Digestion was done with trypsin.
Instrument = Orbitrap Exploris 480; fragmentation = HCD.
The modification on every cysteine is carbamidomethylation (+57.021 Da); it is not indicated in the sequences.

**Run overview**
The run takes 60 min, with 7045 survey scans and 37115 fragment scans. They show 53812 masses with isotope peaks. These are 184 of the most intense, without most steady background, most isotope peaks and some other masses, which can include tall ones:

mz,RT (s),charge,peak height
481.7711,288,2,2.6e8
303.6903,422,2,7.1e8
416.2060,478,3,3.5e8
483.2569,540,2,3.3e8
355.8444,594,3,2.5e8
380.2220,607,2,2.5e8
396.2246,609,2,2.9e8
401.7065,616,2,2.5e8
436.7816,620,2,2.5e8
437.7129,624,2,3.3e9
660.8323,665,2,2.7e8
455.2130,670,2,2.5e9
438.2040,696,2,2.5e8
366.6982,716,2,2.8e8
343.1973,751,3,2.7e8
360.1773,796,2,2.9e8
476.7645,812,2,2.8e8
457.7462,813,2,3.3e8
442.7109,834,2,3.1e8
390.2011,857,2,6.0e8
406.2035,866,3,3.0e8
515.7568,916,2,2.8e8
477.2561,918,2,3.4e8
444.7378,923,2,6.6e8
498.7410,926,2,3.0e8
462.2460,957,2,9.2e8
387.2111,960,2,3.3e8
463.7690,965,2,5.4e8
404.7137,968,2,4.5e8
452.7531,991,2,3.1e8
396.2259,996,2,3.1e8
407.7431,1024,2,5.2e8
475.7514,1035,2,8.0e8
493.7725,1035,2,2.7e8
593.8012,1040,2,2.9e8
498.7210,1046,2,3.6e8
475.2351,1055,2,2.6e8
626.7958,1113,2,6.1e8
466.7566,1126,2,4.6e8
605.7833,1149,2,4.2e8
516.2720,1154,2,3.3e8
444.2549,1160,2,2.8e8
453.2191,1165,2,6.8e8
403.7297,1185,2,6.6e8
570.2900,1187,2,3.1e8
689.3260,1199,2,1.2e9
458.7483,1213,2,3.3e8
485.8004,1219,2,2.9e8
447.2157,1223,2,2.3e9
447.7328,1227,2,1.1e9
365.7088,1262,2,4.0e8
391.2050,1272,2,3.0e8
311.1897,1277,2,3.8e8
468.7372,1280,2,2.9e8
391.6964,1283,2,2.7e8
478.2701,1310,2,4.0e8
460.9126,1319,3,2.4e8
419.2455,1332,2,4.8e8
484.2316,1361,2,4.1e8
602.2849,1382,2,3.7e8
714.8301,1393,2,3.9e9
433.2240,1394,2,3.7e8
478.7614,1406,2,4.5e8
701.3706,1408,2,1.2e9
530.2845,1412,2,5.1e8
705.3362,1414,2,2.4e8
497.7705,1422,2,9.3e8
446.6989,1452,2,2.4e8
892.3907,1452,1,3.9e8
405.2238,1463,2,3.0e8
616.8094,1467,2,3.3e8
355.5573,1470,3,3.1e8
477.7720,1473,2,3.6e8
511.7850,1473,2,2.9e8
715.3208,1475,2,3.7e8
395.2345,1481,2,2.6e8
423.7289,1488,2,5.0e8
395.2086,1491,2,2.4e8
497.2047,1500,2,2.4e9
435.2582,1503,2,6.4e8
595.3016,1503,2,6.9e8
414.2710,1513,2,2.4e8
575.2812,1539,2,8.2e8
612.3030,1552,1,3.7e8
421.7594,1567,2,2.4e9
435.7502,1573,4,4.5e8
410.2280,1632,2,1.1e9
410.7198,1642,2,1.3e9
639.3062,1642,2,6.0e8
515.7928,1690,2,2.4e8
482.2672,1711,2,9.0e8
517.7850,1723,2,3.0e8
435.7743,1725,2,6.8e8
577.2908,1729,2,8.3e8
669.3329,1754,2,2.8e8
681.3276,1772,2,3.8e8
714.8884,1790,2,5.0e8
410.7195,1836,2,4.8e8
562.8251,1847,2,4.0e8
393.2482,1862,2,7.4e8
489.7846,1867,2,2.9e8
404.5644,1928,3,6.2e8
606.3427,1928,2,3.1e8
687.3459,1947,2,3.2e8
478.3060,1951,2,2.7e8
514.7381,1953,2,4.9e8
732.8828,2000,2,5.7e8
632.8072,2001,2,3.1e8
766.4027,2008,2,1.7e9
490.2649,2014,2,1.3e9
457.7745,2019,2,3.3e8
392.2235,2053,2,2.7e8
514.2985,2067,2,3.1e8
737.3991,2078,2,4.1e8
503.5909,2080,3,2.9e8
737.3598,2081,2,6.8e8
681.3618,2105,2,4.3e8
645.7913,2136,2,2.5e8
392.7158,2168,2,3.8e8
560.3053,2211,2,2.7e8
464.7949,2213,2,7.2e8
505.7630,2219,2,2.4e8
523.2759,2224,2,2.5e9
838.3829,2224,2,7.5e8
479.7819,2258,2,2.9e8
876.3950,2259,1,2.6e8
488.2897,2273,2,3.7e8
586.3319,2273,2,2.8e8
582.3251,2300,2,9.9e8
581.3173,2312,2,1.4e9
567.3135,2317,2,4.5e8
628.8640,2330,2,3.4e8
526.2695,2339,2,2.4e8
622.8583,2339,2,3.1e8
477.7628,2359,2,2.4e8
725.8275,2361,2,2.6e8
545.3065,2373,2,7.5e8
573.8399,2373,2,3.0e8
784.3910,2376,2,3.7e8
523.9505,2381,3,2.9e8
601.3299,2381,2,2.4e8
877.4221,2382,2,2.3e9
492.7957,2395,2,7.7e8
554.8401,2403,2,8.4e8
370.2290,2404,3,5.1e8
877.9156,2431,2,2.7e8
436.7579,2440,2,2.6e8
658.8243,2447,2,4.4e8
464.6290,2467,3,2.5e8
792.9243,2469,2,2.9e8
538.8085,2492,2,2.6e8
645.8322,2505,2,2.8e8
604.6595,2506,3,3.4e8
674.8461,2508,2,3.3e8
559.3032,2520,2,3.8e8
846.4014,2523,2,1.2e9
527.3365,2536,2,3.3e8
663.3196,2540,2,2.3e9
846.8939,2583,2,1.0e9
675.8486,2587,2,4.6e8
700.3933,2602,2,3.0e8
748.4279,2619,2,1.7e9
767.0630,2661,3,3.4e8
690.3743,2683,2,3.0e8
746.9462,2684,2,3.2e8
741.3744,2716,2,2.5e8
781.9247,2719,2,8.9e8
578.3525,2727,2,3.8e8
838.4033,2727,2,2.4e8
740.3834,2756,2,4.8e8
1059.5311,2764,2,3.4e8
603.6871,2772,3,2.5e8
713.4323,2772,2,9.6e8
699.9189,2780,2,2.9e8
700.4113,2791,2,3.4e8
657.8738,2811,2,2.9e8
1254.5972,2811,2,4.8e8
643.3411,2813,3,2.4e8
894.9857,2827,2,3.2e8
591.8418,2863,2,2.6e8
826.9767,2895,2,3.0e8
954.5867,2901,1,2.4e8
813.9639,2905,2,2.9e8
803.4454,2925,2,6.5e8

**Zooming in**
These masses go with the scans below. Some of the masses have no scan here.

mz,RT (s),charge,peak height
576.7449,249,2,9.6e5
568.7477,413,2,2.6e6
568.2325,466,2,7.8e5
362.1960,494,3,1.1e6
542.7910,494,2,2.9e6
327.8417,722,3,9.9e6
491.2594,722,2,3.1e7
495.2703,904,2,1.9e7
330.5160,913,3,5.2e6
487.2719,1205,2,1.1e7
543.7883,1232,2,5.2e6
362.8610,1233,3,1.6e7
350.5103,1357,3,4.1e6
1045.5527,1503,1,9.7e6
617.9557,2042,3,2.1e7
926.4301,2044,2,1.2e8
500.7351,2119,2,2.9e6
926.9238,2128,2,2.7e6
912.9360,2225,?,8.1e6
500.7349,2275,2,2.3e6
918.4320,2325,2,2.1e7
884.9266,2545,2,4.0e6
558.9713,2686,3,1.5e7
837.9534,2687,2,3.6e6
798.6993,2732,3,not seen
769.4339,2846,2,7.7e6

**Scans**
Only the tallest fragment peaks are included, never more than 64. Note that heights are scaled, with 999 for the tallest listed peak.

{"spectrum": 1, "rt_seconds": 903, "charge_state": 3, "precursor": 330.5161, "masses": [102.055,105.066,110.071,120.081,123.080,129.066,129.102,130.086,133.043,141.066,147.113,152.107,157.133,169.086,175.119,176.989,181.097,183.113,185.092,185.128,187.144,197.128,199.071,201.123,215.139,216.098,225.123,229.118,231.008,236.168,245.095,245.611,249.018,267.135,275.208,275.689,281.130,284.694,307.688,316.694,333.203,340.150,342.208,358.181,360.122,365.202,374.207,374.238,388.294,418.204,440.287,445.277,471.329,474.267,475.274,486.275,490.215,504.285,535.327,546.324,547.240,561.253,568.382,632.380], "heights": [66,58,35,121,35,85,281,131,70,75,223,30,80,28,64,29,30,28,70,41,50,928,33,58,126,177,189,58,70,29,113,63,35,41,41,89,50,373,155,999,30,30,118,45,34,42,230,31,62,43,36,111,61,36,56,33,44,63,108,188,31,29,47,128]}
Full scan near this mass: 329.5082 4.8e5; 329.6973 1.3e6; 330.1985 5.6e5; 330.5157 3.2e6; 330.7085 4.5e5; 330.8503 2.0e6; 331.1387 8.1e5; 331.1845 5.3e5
Call: ELDPM(+15.99)IKK (prob. 0.50) or ELDPM(+15.99)LKK (prob. 0.50)
Mass alone cannot separate the I and L versions.
Identified fragments, assuming the first:
102.06 → a1
129.10 → y1-H2O
130.09 → y1-NH3
147.11 → y1
215.14 → a2
225.12 → b2-H2O
275.21 → y2
284.69 → y5-CH4SO²⁺
316.69 → y5²⁺
340.15 → b3-H2O
342.21 → y6-CH4SO²⁺
358.18 → internal-PM(+15.99)I
360.12 → internal-DPM(+15.99)
365.20 → y6-H2O²⁺
374.21 → y6²⁺
388.29 → y3
471.33 → y4-CH4SO
486.28 → internal-PM(+15.99)IK
535.33 → y4
568.38 → y5-CH4SO
632.38 → y5

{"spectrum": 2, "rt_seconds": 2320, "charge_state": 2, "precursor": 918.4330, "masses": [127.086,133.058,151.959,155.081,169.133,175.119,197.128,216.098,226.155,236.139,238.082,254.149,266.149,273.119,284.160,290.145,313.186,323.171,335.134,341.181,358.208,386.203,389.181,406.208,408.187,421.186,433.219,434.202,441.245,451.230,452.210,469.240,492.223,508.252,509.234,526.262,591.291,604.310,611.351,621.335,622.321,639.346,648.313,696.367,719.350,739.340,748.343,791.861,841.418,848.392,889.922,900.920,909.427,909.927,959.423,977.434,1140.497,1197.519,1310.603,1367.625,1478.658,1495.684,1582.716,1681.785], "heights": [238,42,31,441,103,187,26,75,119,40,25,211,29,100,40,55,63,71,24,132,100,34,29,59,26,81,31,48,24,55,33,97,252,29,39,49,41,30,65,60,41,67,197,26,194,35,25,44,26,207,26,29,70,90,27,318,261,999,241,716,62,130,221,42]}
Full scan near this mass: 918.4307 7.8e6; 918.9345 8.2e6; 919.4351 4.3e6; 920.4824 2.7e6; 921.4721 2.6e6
Call: GPVSQGLGYEEAGVAMDR (prob. 0.99)
Identified fragments:
127.09 → a2
155.08 → b2
169.13 → internal-PV-CO
175.12 → y1
197.13 → internal-PV
216.10 → internal-SQ
226.16 → a3
236.14 → b3-H2O
254.15 → b3
266.15 → internal-PVS-H2O
273.12 → y2-NH3
284.16 → internal-PVS
290.15 → y2
313.19 → a4
323.17 → b4-H2O
341.18 → b4
386.20 → internal-SQGL
421.19 → y3
441.25 → a5
451.23 → b5-H2O
452.21 → b5-NH3
469.24 → b5
492.22 → y4
508.25 → b6-H2O
509.23 → b6-NH3
526.26 → b6
591.29 → y5
611.35 → a7
621.34 → b7-H2O
622.32 → b7-NH3
639.35 → b7
648.31 → y6
696.37 → b8
719.35 → y7
739.34 → y14-H2O²⁺
748.34 → y14²⁺
791.86 → y15²⁺
841.42 → b9-H2O
848.39 → y8
889.92 → y17²⁺
909.43 → p-H2O²⁺
909.93 → p-NH3²⁺
959.42 → y9-H2O
977.43 → y9
1140.50 → y10
1197.52 → y11
1310.60 → y12
1367.63 → y13
1478.66 → y14-NH3
1495.68 → y14
1582.72 → y15
1681.79 → y16

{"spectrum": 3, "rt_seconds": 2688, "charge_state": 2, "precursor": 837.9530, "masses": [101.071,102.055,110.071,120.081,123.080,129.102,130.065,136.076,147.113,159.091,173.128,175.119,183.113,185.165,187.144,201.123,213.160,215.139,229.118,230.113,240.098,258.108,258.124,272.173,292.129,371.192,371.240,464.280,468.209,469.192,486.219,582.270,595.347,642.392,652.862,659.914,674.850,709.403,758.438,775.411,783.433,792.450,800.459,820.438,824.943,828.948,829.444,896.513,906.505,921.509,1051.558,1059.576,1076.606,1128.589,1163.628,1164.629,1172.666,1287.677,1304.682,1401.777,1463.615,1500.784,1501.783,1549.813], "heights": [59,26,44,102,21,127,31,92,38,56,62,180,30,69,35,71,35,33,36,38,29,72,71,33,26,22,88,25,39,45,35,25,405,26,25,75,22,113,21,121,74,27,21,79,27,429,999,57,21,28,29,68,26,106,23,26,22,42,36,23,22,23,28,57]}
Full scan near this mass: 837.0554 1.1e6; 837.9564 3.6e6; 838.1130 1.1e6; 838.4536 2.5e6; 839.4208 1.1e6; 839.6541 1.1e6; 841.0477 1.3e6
Call: QELDLYICLRPVR (prob. 0.99)
Identified fragments:
101.07 → a1
102.06 → immonium E
136.08 → immonium Y
175.12 → y1
201.12 → internal-LD-CO
229.12 → internal-LD
230.11 → a2
240.10 → b2-H2O
258.11 → b2
371.19 → b3
371.24 → y3
468.21 → b4-H2O
469.19 → b4-NH3
486.22 → b4
595.35 → y9²⁺
652.86 → y10²⁺
709.40 → y11²⁺
783.43 → y6-NH3
800.46 → y6
828.95 → p-H2O²⁺
829.44 → p-NH3²⁺
896.51 → y7-NH3
1059.58 → y8-NH3
1076.61 → y8
1172.67 → y9-NH3
1287.68 → y10-NH3
1500.78 → b12
1501.78 → b12+i

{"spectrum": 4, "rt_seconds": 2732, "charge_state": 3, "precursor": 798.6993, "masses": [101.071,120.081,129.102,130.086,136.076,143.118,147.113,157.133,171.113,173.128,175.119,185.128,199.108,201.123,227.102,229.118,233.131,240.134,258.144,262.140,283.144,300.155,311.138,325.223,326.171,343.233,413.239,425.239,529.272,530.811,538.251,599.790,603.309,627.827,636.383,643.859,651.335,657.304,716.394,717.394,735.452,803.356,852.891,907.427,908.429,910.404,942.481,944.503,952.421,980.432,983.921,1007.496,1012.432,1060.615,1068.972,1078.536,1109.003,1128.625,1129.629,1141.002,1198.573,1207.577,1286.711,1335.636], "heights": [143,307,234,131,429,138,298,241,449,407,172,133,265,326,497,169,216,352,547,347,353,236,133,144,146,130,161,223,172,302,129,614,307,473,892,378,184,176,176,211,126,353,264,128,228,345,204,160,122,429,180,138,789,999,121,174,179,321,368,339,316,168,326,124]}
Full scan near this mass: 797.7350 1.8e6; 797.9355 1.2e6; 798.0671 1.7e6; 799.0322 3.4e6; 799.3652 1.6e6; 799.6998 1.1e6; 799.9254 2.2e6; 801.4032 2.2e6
Call: IGSLGM(+15.99)DVYEN(+0.98)ERDLFFEDK (prob. 0.98)
Identified fragments:
120.08 → immonium F
129.10 → y1-H2O
130.09 → y1-NH3
136.08 → immonium Y
143.12 → a2
147.11 → y1
171.11 → b2
240.13 → b3-H2O
258.14 → b3
262.14 → y2
538.25 → y4
599.79 → y9²⁺
657.30 → y10²⁺
803.36 → y12²⁺
852.89 → y13²⁺
910.40 → y14²⁺
980.43 → y16-CH4SO²⁺
983.92 → y15²⁺
1012.43 → y16²⁺
1068.97 → y17²⁺
1109.00 → y19-CH4SO²⁺
1141.00 → y19²⁺
1198.57 → y9

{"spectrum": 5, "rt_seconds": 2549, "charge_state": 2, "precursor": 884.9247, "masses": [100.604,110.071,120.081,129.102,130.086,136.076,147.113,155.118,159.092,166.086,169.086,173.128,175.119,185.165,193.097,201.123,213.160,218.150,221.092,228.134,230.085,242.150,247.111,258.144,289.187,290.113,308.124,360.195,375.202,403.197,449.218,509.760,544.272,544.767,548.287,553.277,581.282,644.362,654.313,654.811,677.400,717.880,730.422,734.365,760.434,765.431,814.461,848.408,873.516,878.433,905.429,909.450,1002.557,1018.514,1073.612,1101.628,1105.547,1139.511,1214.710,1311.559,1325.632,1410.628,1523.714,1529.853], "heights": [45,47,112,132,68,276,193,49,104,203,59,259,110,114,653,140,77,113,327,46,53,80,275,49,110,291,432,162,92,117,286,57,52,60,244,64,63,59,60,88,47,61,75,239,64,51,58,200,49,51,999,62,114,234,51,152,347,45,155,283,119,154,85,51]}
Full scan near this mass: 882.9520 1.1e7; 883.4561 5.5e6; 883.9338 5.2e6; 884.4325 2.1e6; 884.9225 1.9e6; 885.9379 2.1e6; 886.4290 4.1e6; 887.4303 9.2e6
Call: not identified

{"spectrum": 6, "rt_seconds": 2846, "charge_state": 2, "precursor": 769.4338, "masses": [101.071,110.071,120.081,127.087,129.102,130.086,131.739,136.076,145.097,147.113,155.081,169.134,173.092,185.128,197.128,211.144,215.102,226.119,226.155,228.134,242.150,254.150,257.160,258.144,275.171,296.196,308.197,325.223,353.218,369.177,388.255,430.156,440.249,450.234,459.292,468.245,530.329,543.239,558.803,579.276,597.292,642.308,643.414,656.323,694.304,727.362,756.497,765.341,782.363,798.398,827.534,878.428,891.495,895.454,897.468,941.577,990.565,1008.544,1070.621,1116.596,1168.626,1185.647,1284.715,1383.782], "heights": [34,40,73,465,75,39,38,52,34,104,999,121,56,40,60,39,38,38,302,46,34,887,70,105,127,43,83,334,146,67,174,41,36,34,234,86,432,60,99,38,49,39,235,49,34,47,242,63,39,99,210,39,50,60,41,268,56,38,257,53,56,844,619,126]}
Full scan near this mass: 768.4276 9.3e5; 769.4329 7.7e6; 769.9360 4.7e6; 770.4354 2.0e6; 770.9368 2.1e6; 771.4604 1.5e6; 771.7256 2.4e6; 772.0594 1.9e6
Call: GPVVDENALIAALQK (prob. 0.99)
Identified fragments:
101.07 → immonium Q
127.09 → a2
129.10 → y1-H2O
130.09 → y1-NH3
147.11 → y1
155.08 → b2
169.13 → internal-PV-CO
185.13 → internal-AL
197.13 → internal-PV
215.10 → internal-VD
226.16 → a3
242.15 → internal-LQ
254.15 → b3
257.16 → y2-H2O
258.14 → y2-NH3
275.17 → y2
296.20 → internal-PVV
325.22 → a4
353.22 → b4
388.26 → y3
430.16 → internal-DENA
440.25 → a5
450.23 → b5-H2O
459.29 → y4
468.25 → b5
530.33 → y5
579.28 → b6-H2O
597.29 → b6
643.41 → y6
694.30 → b7-NH3
756.50 → y7
765.34 → b8-NH3
782.36 → b8
827.53 → y8
878.43 → b9-NH3
895.45 → b9
941.58 → y9
1008.54 → b10
1070.62 → y10
1168.63 → y11-NH3
1185.65 → y11
1284.72 → y12
1383.78 → y13

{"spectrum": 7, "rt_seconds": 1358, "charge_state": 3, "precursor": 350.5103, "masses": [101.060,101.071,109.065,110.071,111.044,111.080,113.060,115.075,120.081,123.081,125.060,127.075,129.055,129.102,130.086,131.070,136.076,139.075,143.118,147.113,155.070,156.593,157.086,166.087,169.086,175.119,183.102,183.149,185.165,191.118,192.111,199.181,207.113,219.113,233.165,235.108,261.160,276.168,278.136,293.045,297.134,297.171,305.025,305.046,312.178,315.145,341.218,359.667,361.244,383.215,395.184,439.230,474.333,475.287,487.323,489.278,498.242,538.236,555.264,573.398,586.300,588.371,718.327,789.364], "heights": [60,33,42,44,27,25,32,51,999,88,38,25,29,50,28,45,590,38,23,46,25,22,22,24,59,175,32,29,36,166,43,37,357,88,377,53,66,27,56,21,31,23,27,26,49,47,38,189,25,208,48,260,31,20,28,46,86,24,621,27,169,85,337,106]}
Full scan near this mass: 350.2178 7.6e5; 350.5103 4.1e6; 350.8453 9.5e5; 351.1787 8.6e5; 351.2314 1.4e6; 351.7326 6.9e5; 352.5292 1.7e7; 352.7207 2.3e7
Call: none found

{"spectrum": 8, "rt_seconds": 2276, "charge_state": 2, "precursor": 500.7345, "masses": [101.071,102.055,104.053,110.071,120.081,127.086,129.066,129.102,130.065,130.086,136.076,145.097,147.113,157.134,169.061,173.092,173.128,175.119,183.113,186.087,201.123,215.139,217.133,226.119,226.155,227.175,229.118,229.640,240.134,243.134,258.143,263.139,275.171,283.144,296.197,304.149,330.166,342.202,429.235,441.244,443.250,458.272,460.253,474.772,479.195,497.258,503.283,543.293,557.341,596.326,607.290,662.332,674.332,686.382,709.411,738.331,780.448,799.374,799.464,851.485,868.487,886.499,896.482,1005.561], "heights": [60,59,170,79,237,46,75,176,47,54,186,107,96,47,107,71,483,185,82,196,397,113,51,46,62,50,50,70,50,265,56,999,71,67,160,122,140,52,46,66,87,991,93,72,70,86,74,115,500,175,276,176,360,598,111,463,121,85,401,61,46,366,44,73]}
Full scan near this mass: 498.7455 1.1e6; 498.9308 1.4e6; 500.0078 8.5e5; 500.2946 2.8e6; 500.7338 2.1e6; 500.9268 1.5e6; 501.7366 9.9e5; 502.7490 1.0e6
Call: KPYAM(+15.99)MPF (prob. 0.95)
Identified fragments:
104.05 → immonium M
120.08 → immonium F
136.08 → immonium Y
226.16 → b2
263.14 → y2
304.15 → b5²⁺
460.25 → b4
479.20 → internal-PYAM(+15.99)
543.29 → b5-CH4SO
607.29 → b5
674.33 → b6-CH4SO
738.33 → b6

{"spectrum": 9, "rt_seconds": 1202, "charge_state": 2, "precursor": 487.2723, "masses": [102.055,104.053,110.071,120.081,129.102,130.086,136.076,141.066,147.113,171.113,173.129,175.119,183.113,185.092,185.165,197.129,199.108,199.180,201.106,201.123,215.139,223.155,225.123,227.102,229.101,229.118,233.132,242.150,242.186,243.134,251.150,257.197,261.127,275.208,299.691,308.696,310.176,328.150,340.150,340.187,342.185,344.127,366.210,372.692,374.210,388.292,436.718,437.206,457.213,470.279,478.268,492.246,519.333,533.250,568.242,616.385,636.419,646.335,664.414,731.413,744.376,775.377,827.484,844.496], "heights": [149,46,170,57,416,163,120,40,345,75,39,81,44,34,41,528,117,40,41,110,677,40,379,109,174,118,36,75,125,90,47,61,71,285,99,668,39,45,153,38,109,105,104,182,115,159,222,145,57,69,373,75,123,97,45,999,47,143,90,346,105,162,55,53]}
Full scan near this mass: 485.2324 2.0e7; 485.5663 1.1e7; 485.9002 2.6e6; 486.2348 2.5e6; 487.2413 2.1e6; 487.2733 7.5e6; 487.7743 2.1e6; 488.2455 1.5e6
Call: ELDPMIKK (prob. 0.50) or ELDPMLKK (prob. 0.50)
Mass alone cannot separate the I and L versions.
Identified fragments, assuming the first:
102.06 → a1
104.05 → immonium M
129.10 → y1-H2O
130.09 → y1-NH3
147.11 → y1
201.11 → internal-PM-CO
201.12 → internal-LD-CO
215.14 → a2
225.12 → b2-H2O
229.10 → internal-PM
229.12 → internal-LD
242.19 → internal-IK
243.13 → b2
257.20 → y2-H2O
275.21 → y2
308.70 → y5²⁺
340.15 → b3-H2O
342.19 → internal-PMI
344.13 → internal-DPM
366.21 → y6²⁺
388.29 → y3
437.21 → b4-H2O
457.21 → internal-LDPM
470.28 → internal-PMIK
478.27 → p-H2O²⁺
519.33 → y4
568.24 → b5-H2O
616.39 → y5
731.41 → y6
844.50 → y7
Probable co-eluting peptide: TPEICTPR (2+), giving y1 175.12, b2 199.11, b3 328.15, y4 533.25, y5 646.34, y6 775.38

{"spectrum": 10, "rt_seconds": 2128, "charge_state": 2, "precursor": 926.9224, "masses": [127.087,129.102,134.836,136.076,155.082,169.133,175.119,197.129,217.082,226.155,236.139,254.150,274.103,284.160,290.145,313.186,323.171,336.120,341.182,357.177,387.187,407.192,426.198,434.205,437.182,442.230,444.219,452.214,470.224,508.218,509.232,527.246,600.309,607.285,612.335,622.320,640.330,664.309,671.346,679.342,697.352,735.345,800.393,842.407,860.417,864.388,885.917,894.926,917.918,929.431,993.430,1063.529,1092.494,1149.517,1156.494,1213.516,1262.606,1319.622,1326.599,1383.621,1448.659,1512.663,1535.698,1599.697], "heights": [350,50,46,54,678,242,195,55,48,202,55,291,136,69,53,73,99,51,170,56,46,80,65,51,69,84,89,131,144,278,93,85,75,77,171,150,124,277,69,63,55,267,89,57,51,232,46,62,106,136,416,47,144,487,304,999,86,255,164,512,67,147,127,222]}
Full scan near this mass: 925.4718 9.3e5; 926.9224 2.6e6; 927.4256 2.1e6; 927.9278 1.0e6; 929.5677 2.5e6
Compared with scan 2, this peptide measures about 16.98 Da heavier. Shared peaks include that scan's b2, b3, b4, y1 and y2. Moved by the same mass: scan 2's y14 to 1512.66, y15 to 1599.70.
Call: GPVSQ(+0.98)GLGYEEAGVAM(+15.99)DR (prob. 0.99)
Identified fragments:
127.09 → a2
136.08 → immonium Y
155.08 → b2
169.13 → internal-PV-CO
175.12 → y1
197.13 → internal-PV
217.08 → internal-SQ(+0.98)
226.16 → a3
236.14 → b3-H2O
254.15 → b3
274.10 → internal-SQ(+0.98)G
284.16 → internal-PVS
290.15 → y2
313.19 → a4
323.17 → b4-H2O
341.18 → b4
357.18 → internal-Q(+0.98)GLG
387.19 → internal-SQ(+0.98)GL
437.18 → y3
442.23 → a5
444.22 → y4-CH4SO
452.21 → b5-H2O
470.22 → b5
508.22 → y4
509.23 → b6-H2O
527.25 → b6
600.31 → y6-CH4SO
607.29 → y5
612.34 → a7
622.32 → b7-H2O
640.33 → b7
664.31 → y6
671.35 → y7-CH4SO
679.34 → b8-H2O
697.35 → b8
735.35 → y7
800.39 → y8-CH4SO
842.41 → b9-H2O
860.42 → b9
864.39 → y8
894.93 → p-CH4SO²⁺
917.92 → p-H2O²⁺
929.43 → y9-CH4SO
993.43 → y9
1092.49 → y10-CH4SO
1149.52 → y11-CH4SO
1156.49 → y10
1213.52 → y11
1262.61 → y12-CH4SO
1319.62 → y13-CH4SO
1326.60 → y12
1383.62 → y13
1448.66 → y14-CH4SO
1512.66 → y14
1535.70 → y15-CH4SO
1599.70 → y15

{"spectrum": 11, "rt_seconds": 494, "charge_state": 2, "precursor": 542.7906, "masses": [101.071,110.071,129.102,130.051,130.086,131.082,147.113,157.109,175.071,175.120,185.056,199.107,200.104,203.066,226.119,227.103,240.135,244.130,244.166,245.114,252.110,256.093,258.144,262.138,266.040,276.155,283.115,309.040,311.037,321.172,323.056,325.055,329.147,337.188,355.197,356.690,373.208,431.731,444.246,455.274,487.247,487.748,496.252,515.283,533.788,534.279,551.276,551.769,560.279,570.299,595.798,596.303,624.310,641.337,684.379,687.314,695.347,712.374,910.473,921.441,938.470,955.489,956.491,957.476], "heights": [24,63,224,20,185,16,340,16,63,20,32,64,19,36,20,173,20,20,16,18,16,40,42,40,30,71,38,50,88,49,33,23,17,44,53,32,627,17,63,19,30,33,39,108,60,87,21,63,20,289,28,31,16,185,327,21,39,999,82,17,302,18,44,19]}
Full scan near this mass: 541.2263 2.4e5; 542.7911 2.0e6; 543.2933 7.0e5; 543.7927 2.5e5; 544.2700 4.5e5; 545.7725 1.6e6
Call: RLGQDAAPEK (prob. 0.99)
Identified fragments:
101.07 → immonium Q
129.10 → y1-H2O
130.09 → y1-NH3
147.11 → y1
199.11 → internal-PE-CO
227.10 → internal-PE
240.14 → internal-AAP
258.14 → y5²⁺
276.16 → y2
321.17 → b6²⁺
355.20 → y3-H2O
356.69 → b7²⁺
373.21 → y3
444.25 → y4
455.27 → b4
515.28 → y5
533.79 → p-H2O²⁺
534.28 → p-NH3²⁺
570.30 → b5
624.31 → b6-NH3
641.34 → b6
684.38 → a7
695.35 → b7-NH3
712.37 → b7
910.47 → a9
921.44 → b9-NH3
938.47 → b9

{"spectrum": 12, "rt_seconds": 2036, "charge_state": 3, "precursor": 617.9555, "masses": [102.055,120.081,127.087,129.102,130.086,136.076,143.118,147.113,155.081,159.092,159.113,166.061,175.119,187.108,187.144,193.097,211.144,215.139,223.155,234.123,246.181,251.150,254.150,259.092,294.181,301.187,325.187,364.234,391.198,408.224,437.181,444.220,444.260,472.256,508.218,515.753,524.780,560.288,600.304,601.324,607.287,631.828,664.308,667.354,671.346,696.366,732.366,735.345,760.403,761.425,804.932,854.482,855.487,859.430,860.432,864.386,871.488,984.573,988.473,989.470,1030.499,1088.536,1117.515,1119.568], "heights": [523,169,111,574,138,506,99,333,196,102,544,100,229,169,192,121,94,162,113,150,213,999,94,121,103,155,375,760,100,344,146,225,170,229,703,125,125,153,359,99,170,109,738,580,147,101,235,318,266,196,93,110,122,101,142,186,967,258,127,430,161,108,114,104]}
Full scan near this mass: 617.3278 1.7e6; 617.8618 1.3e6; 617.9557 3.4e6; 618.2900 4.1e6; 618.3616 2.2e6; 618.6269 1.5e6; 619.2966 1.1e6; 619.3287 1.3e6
Compared with scan 10, this peptide measures about 0.99 Da lighter. The peaks in common include that scan's b3, y1, y3, y4, y5, y6, y7 and y8. Moved by the same mass: that scan's b8 to 696.37, b9 to 859.43.
Call: GPVSQGLGYEEAGVAM(+15.99)DR (prob. 0.99)
Identified fragments:
102.06 → immonium E
127.09 → a2
136.08 → immonium Y
155.08 → b2
175.12 → y1
254.15 → b3
391.20 → internal-GLGY
437.18 → y3
444.22 → y4-CH4SO
508.22 → y4
607.29 → y5
664.31 → y6
671.35 → y7-CH4SO
696.37 → b8
735.35 → y7
859.43 → b9
864.39 → y8
988.47 → b10
1117.52 → b11

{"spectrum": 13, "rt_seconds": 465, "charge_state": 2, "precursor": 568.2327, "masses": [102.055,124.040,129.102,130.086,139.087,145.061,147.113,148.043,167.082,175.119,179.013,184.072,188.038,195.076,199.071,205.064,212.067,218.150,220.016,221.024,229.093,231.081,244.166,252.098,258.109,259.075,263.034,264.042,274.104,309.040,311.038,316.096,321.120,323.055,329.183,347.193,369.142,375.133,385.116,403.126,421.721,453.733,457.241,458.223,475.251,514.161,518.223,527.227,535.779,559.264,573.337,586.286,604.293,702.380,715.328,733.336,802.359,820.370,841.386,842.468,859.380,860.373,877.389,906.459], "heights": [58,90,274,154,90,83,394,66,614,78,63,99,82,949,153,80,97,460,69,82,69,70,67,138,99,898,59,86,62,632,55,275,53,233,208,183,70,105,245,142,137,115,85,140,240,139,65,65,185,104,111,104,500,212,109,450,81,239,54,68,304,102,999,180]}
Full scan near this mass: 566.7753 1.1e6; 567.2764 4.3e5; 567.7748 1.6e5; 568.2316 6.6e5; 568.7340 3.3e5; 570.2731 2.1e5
Call: (-17.03)-QM(+15.99)GSEEQEAK (prob. 0.99)
Identified fragments:
102.06 → immonium E
129.10 → y1-H2O
130.09 → y1-NH3
145.06 → internal-GS
147.11 → y1
195.08 → b2-CH4SO
205.06 → internal-M(+15.99)G
218.15 → y2
231.08 → a2
252.10 → b3-CH4SO
258.11 → internal-EQ
259.08 → b2
274.10 → internal-GSE
316.10 → b3
329.18 → y3-H2O
347.19 → y3
375.13 → a4
385.12 → b4-H2O
403.13 → b4
457.24 → y4-H2O
458.22 → y4-NH3
475.25 → y4
514.16 → b5-H2O
586.29 → y5-H2O
604.29 → y5
715.33 → y6-H2O
733.34 → y6
802.36 → y7-H2O
820.37 → y7
859.38 → y8-H2O
877.39 → y8

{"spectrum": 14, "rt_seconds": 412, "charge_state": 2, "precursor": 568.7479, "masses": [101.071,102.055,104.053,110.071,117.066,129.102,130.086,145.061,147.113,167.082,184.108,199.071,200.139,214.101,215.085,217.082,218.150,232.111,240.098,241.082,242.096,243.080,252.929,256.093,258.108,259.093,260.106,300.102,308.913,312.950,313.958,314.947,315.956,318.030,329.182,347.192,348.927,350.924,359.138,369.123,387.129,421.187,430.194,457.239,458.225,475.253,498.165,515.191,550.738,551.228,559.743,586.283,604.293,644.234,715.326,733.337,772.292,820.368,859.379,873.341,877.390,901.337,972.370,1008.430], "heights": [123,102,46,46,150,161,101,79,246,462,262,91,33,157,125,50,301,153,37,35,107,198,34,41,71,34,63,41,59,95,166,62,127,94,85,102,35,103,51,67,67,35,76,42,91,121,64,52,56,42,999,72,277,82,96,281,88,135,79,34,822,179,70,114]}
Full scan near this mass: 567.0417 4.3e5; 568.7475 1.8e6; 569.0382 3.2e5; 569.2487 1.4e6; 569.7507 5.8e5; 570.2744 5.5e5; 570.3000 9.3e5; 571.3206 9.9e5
Against scan 13, the neutral mass is about 1.03 Da heavier. The peaks in common include scan 13's y1, y2, y3, y4, y5, y6, y7 and y8. Shifted by that mass: that scan's b2 to 260.11.
Call: QMGSEEQEAK (prob. 0.99)
Identified fragments:
101.07 → a1
102.06 → immonium E
104.05 → immonium M
117.07 → internal-GS-CO
129.10 → y1-H2O
130.09 → y1-NH3
145.06 → internal-GS
147.11 → y1
199.07 → internal-SE-H2O
200.14 → y2-H2O
217.08 → internal-SE
218.15 → y2
232.11 → a2
240.10 → internal-EQ-H2O
241.08 → internal-EE-H2O
242.10 → b2-H2O
243.08 → b2-NH3
258.11 → internal-EQ
259.09 → internal-EE
260.11 → b2
300.10 → b3-NH3
329.18 → y3-H2O
347.19 → y3
387.13 → b4-NH3
430.19 → y8-H2O²⁺
457.24 → y4-H2O
458.23 → y4-NH3
475.25 → y4
515.19 → b5-H2O
559.74 → p-H2O²⁺
586.28 → y5-H2O
604.29 → y5
644.23 → b6-H2O
715.33 → y6-H2O
733.34 → y6
772.29 → b7-H2O
820.37 → y7
859.38 → y8-H2O
877.39 → y8
901.34 → b8-H2O
972.37 → b9-H2O
1008.43 → y9

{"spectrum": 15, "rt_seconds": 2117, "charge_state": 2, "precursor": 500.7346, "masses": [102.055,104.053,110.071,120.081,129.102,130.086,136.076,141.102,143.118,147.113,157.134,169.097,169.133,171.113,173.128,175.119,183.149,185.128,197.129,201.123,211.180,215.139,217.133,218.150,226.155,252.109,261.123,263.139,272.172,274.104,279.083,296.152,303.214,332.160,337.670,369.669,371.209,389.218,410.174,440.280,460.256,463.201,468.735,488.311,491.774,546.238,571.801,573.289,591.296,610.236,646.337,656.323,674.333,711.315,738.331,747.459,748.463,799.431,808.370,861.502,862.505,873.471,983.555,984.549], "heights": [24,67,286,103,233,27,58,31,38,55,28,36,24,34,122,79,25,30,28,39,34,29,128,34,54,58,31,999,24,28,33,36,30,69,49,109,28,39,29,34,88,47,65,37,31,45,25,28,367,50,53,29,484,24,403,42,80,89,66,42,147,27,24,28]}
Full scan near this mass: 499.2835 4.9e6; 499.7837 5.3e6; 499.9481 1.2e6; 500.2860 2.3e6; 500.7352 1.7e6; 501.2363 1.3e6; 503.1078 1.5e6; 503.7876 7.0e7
Same precursor as scan 8, but 3 min earlier. A modification may sit on another residue here, which would move the fragments between the two sites. Recurring here: scan 8's b2, b4, b6 and y2.
Call: KPYAMM(+15.99)PF (prob. 0.98)
Identified fragments:
104.05 → immonium M
120.08 → immonium F
136.08 → immonium Y
226.16 → b2
261.12 → internal-PY
263.14 → y2
279.08 → internal-MM(+15.99)
296.15 → b5²⁺
332.16 → internal-PYA
369.67 → b6²⁺
371.21 → b3-H2O
389.22 → b3
410.17 → y3
460.26 → b4
463.20 → internal-PYAM
468.74 → p-CH4SO²⁺
573.29 → b5-H2O
591.30 → b5
610.24 → internal-PYAMM(+15.99)
674.33 → b6-CH4SO
711.32 → y6-CH4SO
738.33 → b6
808.37 → y7-CH4SO

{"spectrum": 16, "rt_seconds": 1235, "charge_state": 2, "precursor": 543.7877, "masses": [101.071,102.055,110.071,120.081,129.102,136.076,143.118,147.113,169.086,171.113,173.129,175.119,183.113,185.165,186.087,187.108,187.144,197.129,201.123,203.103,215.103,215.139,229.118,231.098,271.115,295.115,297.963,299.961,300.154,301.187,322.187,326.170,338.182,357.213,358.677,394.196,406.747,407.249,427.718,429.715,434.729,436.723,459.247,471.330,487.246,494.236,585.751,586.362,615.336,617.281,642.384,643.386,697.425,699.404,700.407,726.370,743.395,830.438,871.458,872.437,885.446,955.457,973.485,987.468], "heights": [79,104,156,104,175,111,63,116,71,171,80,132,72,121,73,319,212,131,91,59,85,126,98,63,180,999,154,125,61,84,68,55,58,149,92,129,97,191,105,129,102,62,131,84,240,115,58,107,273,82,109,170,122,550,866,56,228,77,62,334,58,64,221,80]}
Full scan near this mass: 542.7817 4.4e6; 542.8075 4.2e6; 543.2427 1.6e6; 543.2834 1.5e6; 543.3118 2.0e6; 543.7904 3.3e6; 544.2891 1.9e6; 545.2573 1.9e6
Call: ITEQGVHFR (prob. 0.99)
Identified fragments:
101.07 → immonium Q
102.06 → immonium E
110.07 → immonium H
120.08 → immonium F
175.12 → y1
187.14 → a2
197.13 → b2-H2O
215.14 → b2
322.19 → y2
326.17 → b3-H2O
427.72 → y7-H2O²⁺
436.72 → y7²⁺
459.25 → y3
487.25 → y8²⁺
615.34 → y5
726.37 → y6-NH3
743.40 → y6
872.44 → y7
973.49 → y8

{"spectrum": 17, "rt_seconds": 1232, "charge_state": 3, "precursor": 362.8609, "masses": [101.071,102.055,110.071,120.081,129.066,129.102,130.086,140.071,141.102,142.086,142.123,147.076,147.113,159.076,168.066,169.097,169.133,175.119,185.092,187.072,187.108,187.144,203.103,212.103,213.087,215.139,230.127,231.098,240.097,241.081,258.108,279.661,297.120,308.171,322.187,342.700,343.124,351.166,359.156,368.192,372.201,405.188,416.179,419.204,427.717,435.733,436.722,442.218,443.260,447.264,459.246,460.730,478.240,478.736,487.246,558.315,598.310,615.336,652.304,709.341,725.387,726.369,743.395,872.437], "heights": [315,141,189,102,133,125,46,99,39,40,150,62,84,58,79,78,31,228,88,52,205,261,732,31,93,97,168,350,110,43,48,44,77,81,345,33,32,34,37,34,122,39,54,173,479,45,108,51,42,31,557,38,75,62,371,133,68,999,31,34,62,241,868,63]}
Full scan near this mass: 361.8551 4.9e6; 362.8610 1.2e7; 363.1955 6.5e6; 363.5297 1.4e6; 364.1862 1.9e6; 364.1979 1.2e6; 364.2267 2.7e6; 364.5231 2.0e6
The same neutral mass as scan 16, in a different charge state and at about the same time. Shared peaks include that scan's y1, y2, y3, y5, y6, y7, y7²⁺ and y8²⁺.
Call: ITEQGVHFR (prob. 0.99)
Identified fragments:
101.07 → immonium Q
102.06 → immonium E
110.07 → immonium H
120.08 → immonium F
175.12 → y1
187.14 → a2
203.10 → internal-TE-CO
213.09 → internal-TE-H2O
215.14 → b2
230.13 → y3²⁺
231.10 → internal-TE
240.10 → internal-EQ-H2O
258.11 → internal-EQ
279.66 → y4²⁺
308.17 → y5²⁺
322.19 → y2
359.16 → internal-TEQ
372.20 → y6²⁺
416.18 → internal-TEQG
427.72 → y7-H2O²⁺
436.72 → y7²⁺
442.22 → y3-NH3
459.25 → y3
478.24 → y8-H2O²⁺
478.74 → y8-NH3²⁺
487.25 → y8²⁺
558.32 → y4
598.31 → y5-NH3
615.34 → y5
726.37 → y6-NH3
743.40 → y6
872.44 → y7

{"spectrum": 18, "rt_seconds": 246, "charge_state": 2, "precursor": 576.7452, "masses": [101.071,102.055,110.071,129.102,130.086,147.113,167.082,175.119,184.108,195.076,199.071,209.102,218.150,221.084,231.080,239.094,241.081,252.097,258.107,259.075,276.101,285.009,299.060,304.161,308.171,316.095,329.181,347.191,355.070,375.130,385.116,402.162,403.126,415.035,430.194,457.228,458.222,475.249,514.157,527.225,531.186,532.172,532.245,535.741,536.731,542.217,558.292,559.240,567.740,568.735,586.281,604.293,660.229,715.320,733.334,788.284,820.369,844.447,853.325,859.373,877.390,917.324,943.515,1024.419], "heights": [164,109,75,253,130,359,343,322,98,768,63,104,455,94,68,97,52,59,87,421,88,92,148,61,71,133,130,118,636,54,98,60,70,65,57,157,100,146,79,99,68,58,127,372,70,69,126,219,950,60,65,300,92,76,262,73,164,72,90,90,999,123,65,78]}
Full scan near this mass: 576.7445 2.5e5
Relative to scan 14, the neutral mass is about 15.99 Da heavier. The peaks in common include that scan's y1, y2, y3, y4, y5, y6, y7 and y8. Shifted by that mass: that scan's b2 to 276.10, y9 to 1024.42.
Call: QM(+15.99)GSEEQEAK (prob. 0.99)
Identified fragments:
101.07 → a1
102.06 → immonium E
129.10 → y1-H2O
130.09 → y1-NH3
147.11 → y1
218.15 → y2
258.11 → internal-EQ
259.08 → b2-NH3
276.10 → b2
316.10 → b3-NH3
329.18 → y3-H2O
347.19 → y3
403.13 → b4-NH3
430.19 → y8-H2O²⁺
458.22 → y4-NH3
475.25 → y4
531.19 → b5-H2O
532.17 → b5-NH3
567.74 → p-H2O²⁺
586.28 → y5-H2O
604.29 → y5
660.23 → b6-H2O
715.32 → y6-H2O
733.33 → y6
788.28 → b7-H2O
820.37 → y7
859.37 → y8-H2O
877.39 → y8
917.32 → b8-H2O
1024.42 → y9

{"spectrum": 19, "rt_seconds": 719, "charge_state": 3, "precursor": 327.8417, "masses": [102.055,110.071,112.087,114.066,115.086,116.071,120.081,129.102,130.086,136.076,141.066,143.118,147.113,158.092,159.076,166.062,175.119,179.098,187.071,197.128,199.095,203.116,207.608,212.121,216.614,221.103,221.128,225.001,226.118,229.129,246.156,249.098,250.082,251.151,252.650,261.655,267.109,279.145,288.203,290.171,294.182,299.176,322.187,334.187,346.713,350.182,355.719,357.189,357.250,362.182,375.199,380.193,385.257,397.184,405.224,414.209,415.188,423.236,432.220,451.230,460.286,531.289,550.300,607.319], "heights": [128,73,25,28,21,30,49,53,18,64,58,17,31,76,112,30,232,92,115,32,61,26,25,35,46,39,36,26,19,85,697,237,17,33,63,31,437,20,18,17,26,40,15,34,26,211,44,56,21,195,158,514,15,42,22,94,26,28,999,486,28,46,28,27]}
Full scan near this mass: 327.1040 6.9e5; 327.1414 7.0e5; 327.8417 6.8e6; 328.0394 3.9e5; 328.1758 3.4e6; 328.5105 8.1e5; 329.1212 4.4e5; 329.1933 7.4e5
Call: EHIAVGEAR (prob. 0.99)
Identified fragments:
102.06 → a1
110.07 → immonium H
112.09 → immonium R-NH3
158.09 → y1-NH3
159.08 → internal-GE-CO
175.12 → y1
179.10 → y3-H2O²⁺
187.07 → internal-GE
207.61 → y4-H2O²⁺
216.61 → y4²⁺
226.12 → b4²⁺
229.13 → y2-NH3
246.16 → y2
249.10 → b2-H2O
251.15 → internal-HI
267.11 → b2
322.19 → internal-HIA
357.19 → y3-H2O
362.18 → b3-H2O
375.20 → y3
380.19 → b3
414.21 → y4-H2O
423.24 → a4
432.22 → y4
451.23 → b4
531.29 → y5
550.30 → b5
607.32 → b6

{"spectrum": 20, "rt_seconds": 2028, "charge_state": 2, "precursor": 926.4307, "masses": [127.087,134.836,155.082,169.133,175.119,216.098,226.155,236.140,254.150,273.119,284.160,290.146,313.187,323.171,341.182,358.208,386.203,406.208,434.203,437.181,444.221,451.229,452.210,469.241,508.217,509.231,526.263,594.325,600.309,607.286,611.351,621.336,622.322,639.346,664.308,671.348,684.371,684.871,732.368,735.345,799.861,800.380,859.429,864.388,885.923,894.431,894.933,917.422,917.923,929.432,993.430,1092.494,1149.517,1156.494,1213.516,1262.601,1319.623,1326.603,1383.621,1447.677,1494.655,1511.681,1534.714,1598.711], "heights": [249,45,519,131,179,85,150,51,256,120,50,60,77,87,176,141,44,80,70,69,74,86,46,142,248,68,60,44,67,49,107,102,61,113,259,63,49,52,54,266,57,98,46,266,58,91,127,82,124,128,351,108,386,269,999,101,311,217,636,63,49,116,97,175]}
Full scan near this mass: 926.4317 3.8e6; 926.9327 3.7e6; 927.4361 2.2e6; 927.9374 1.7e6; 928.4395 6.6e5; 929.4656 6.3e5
Same neutral mass as scan 12, at another charge and at about the same time. The peaks in common include scan 12's b9, y1, y3, y4, y5, y6, y7 and y8.
Call: GPVSQGLGYEEAGVAM(+15.99)DR (prob. 0.99)
Identified fragments:
127.09 → a2
155.08 → b2
175.12 → y1
216.10 → internal-SQ
226.16 → a3
236.14 → b3-H2O
254.15 → b3
273.12 → y2-NH3
284.16 → internal-PVS
290.15 → y2
313.19 → a4
323.17 → b4-H2O
341.18 → b4
386.20 → internal-SQGL
437.18 → y3
444.22 → y4-CH4SO
451.23 → b5-H2O
452.21 → b5-NH3
469.24 → b5
508.22 → y4
509.23 → b6-NH3
526.26 → b6
600.31 → y6-CH4SO
607.29 → y5
611.35 → a7
621.34 → b7-H2O
622.32 → b7-NH3
639.35 → b7
664.31 → y6
671.35 → y7-CH4SO
735.35 → y7
799.86 → y15²⁺
859.43 → b9
864.39 → y8
894.43 → p-CH4SO²⁺
894.93 → p-CH4SO²⁺+i
917.42 → p-H2O²⁺
917.92 → p-NH3²⁺
929.43 → y9-CH4SO
993.43 → y9
1092.49 → y10-CH4SO
1149.52 → y11-CH4SO
1156.49 → y10
1213.52 → y11
1262.60 → y12-CH4SO
1319.62 → y13-CH4SO
1326.60 → y12
1383.62 → y13
1447.68 → y14-CH4SO
1494.66 → y14-NH3
1511.68 → y14
1534.71 → y15-CH4SO
1598.71 → y15

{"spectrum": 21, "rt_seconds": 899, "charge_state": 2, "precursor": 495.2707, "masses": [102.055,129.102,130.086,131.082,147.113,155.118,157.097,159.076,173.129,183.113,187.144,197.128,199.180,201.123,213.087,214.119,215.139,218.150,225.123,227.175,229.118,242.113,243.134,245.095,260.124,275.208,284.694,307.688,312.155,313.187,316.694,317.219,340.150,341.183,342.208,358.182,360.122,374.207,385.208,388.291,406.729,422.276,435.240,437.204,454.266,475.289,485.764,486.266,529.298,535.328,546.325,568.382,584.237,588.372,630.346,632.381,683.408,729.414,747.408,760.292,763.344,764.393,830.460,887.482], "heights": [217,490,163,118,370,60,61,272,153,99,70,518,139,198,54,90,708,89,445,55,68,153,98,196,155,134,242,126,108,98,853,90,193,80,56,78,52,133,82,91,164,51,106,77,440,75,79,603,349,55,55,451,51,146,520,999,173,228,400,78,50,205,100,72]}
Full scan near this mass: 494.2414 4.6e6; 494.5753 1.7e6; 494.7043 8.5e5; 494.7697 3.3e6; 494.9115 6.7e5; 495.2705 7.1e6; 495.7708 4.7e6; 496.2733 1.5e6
Call: ELDPM(+15.99)IKK (prob. 0.50) or ELDPM(+15.99)LKK (prob. 0.50)
Mass alone cannot separate the I and L versions.
Identified fragments, assuming the first:
102.06 → a1
129.10 → y1-H2O
130.09 → y1-NH3
147.11 → y1
201.12 → internal-LD-CO
213.09 → internal-DP
215.14 → a2
225.12 → b2-H2O
229.12 → internal-LD
243.13 → b2
245.10 → internal-PM(+15.99)
275.21 → y2
284.69 → y5-CH4SO²⁺
316.69 → y5²⁺
340.15 → b3-H2O
342.21 → y6-CH4SO²⁺
358.18 → internal-PM(+15.99)I
360.12 → internal-DPM(+15.99)
374.21 → y6²⁺
388.29 → y3
437.20 → b4-H2O
486.27 → p-H2O²⁺
535.33 → y4
568.38 → y5-CH4SO
584.24 → b5-H2O
632.38 → y5
683.41 → y6-CH4SO
747.41 → y6

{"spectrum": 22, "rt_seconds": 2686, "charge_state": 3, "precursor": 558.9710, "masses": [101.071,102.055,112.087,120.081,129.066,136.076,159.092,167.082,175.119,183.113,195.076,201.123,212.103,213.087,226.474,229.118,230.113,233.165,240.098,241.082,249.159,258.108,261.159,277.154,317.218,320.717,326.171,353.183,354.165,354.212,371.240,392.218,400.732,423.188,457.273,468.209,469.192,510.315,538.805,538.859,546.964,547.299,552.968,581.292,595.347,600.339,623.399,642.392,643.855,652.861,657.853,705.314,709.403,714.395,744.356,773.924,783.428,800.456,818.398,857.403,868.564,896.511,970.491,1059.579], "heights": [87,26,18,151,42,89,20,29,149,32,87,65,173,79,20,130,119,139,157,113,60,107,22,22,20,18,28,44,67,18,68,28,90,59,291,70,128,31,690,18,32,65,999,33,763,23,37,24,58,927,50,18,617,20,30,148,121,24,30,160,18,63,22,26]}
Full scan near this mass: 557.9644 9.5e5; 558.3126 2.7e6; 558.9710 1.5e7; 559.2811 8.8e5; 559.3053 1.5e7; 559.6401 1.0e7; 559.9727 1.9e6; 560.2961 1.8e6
Same neutral mass as scan 3, at another charge and at about the same time. The peaks in common include scan 3's b2, y1, y3, y6, y9²⁺, y10²⁺ and y11²⁺.
Call: QELDLYICLRPVR (prob. 0.99)
Identified fragments:
101.07 → a1
102.06 → immonium E
112.09 → immonium R-NH3
136.08 → immonium Y
175.12 → y1
201.12 → internal-LD-CO
229.12 → internal-LD
230.11 → a2
240.10 → b2-H2O
241.08 → b2-NH3
249.16 → internal-LY-CO
258.11 → b2
277.15 → internal-LY
320.72 → y5²⁺
353.18 → b3-H2O
354.17 → b3-NH3
354.21 → y3-NH3
371.24 → y3
392.22 → y6-NH3²⁺
400.73 → y6²⁺
457.27 → y7²⁺
468.21 → b4-H2O
469.19 → b4-NH3
510.32 → y4-NH3
538.81 → y8²⁺
552.97 → p-H2O³⁺
581.29 → b5-H2O
595.35 → y9²⁺
623.40 → y5-NH3
643.86 → y10-H2O²⁺
652.86 → y10²⁺
709.40 → y11²⁺
744.36 → b6-H2O
773.92 → y12²⁺
783.43 → y6-NH3
800.46 → y6
896.51 → y7-NH3
1059.58 → y8-NH3

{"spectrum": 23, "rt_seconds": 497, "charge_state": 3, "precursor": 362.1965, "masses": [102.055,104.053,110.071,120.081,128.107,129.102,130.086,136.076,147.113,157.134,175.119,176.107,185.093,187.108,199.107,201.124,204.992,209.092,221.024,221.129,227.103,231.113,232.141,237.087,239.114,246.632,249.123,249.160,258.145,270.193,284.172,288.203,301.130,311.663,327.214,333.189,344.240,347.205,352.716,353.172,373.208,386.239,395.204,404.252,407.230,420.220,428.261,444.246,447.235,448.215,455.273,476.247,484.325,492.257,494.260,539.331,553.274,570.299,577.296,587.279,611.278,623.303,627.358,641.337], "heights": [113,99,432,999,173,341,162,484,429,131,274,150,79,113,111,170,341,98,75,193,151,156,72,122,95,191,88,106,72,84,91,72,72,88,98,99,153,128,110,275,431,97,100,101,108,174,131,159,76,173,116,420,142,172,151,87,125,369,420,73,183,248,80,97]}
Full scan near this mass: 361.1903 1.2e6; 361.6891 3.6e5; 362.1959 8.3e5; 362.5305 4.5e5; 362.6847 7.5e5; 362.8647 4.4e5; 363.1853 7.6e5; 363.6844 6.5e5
Same neutral mass as scan 11, in a different charge state and at about the same time. Shared peaks include scan 11's b4, b5, b6, y1, y3, y4 and y5²⁺.
Call: RLGQDAAPEK (prob. 0.99)
Identified fragments:
102.06 → immonium E
129.10 → y1-H2O
130.09 → y1-NH3
147.11 → y1
187.11 → y3²⁺
258.15 → y5²⁺
270.19 → b2
327.21 → b3
373.21 → y3
444.25 → y4
455.27 → b4
553.27 → b5-NH3
570.30 → b5
641.34 → b6

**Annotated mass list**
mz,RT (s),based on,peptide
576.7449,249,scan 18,QM(+15.99)GSEEQEAK
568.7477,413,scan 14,QMGSEEQEAK
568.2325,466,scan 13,(-17.03)-QM(+15.99)GSEEQEAK
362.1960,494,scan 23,RLGQDAAPEK
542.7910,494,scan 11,RLGQDAAPEK
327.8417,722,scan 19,EHIAVGEAR
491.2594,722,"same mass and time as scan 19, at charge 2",EHIAVGEAR
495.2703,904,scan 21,ELDPM(+15.99)IKK (I or L uncertain)
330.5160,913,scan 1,ELDPM(+15.99)IKK (I or L uncertain)
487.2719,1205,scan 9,ELDPMIKK (I or L uncertain)
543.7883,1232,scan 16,ITEQGVHFR
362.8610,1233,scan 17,ITEQGVHFR
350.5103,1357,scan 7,not assigned
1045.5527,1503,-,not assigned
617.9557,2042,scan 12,GPVSQGLGYEEAGVAM(+15.99)DR
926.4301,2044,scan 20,GPVSQGLGYEEAGVAM(+15.99)DR
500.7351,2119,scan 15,KPYAMM(+15.99)PF
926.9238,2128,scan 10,GPVSQ(+0.98)GLGYEEAGVAM(+15.99)DR
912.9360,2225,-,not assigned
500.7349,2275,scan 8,KPYAM(+15.99)MPF
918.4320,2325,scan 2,GPVSQGLGYEEAGVAMDR
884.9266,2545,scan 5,not assigned
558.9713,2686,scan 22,QELDLYICLRPVR
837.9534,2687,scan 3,QELDLYICLRPVR
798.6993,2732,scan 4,IGSLGM(+15.99)DVYEN(+0.98)ERDLFFEDK
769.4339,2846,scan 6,GPVVDENALIAALQK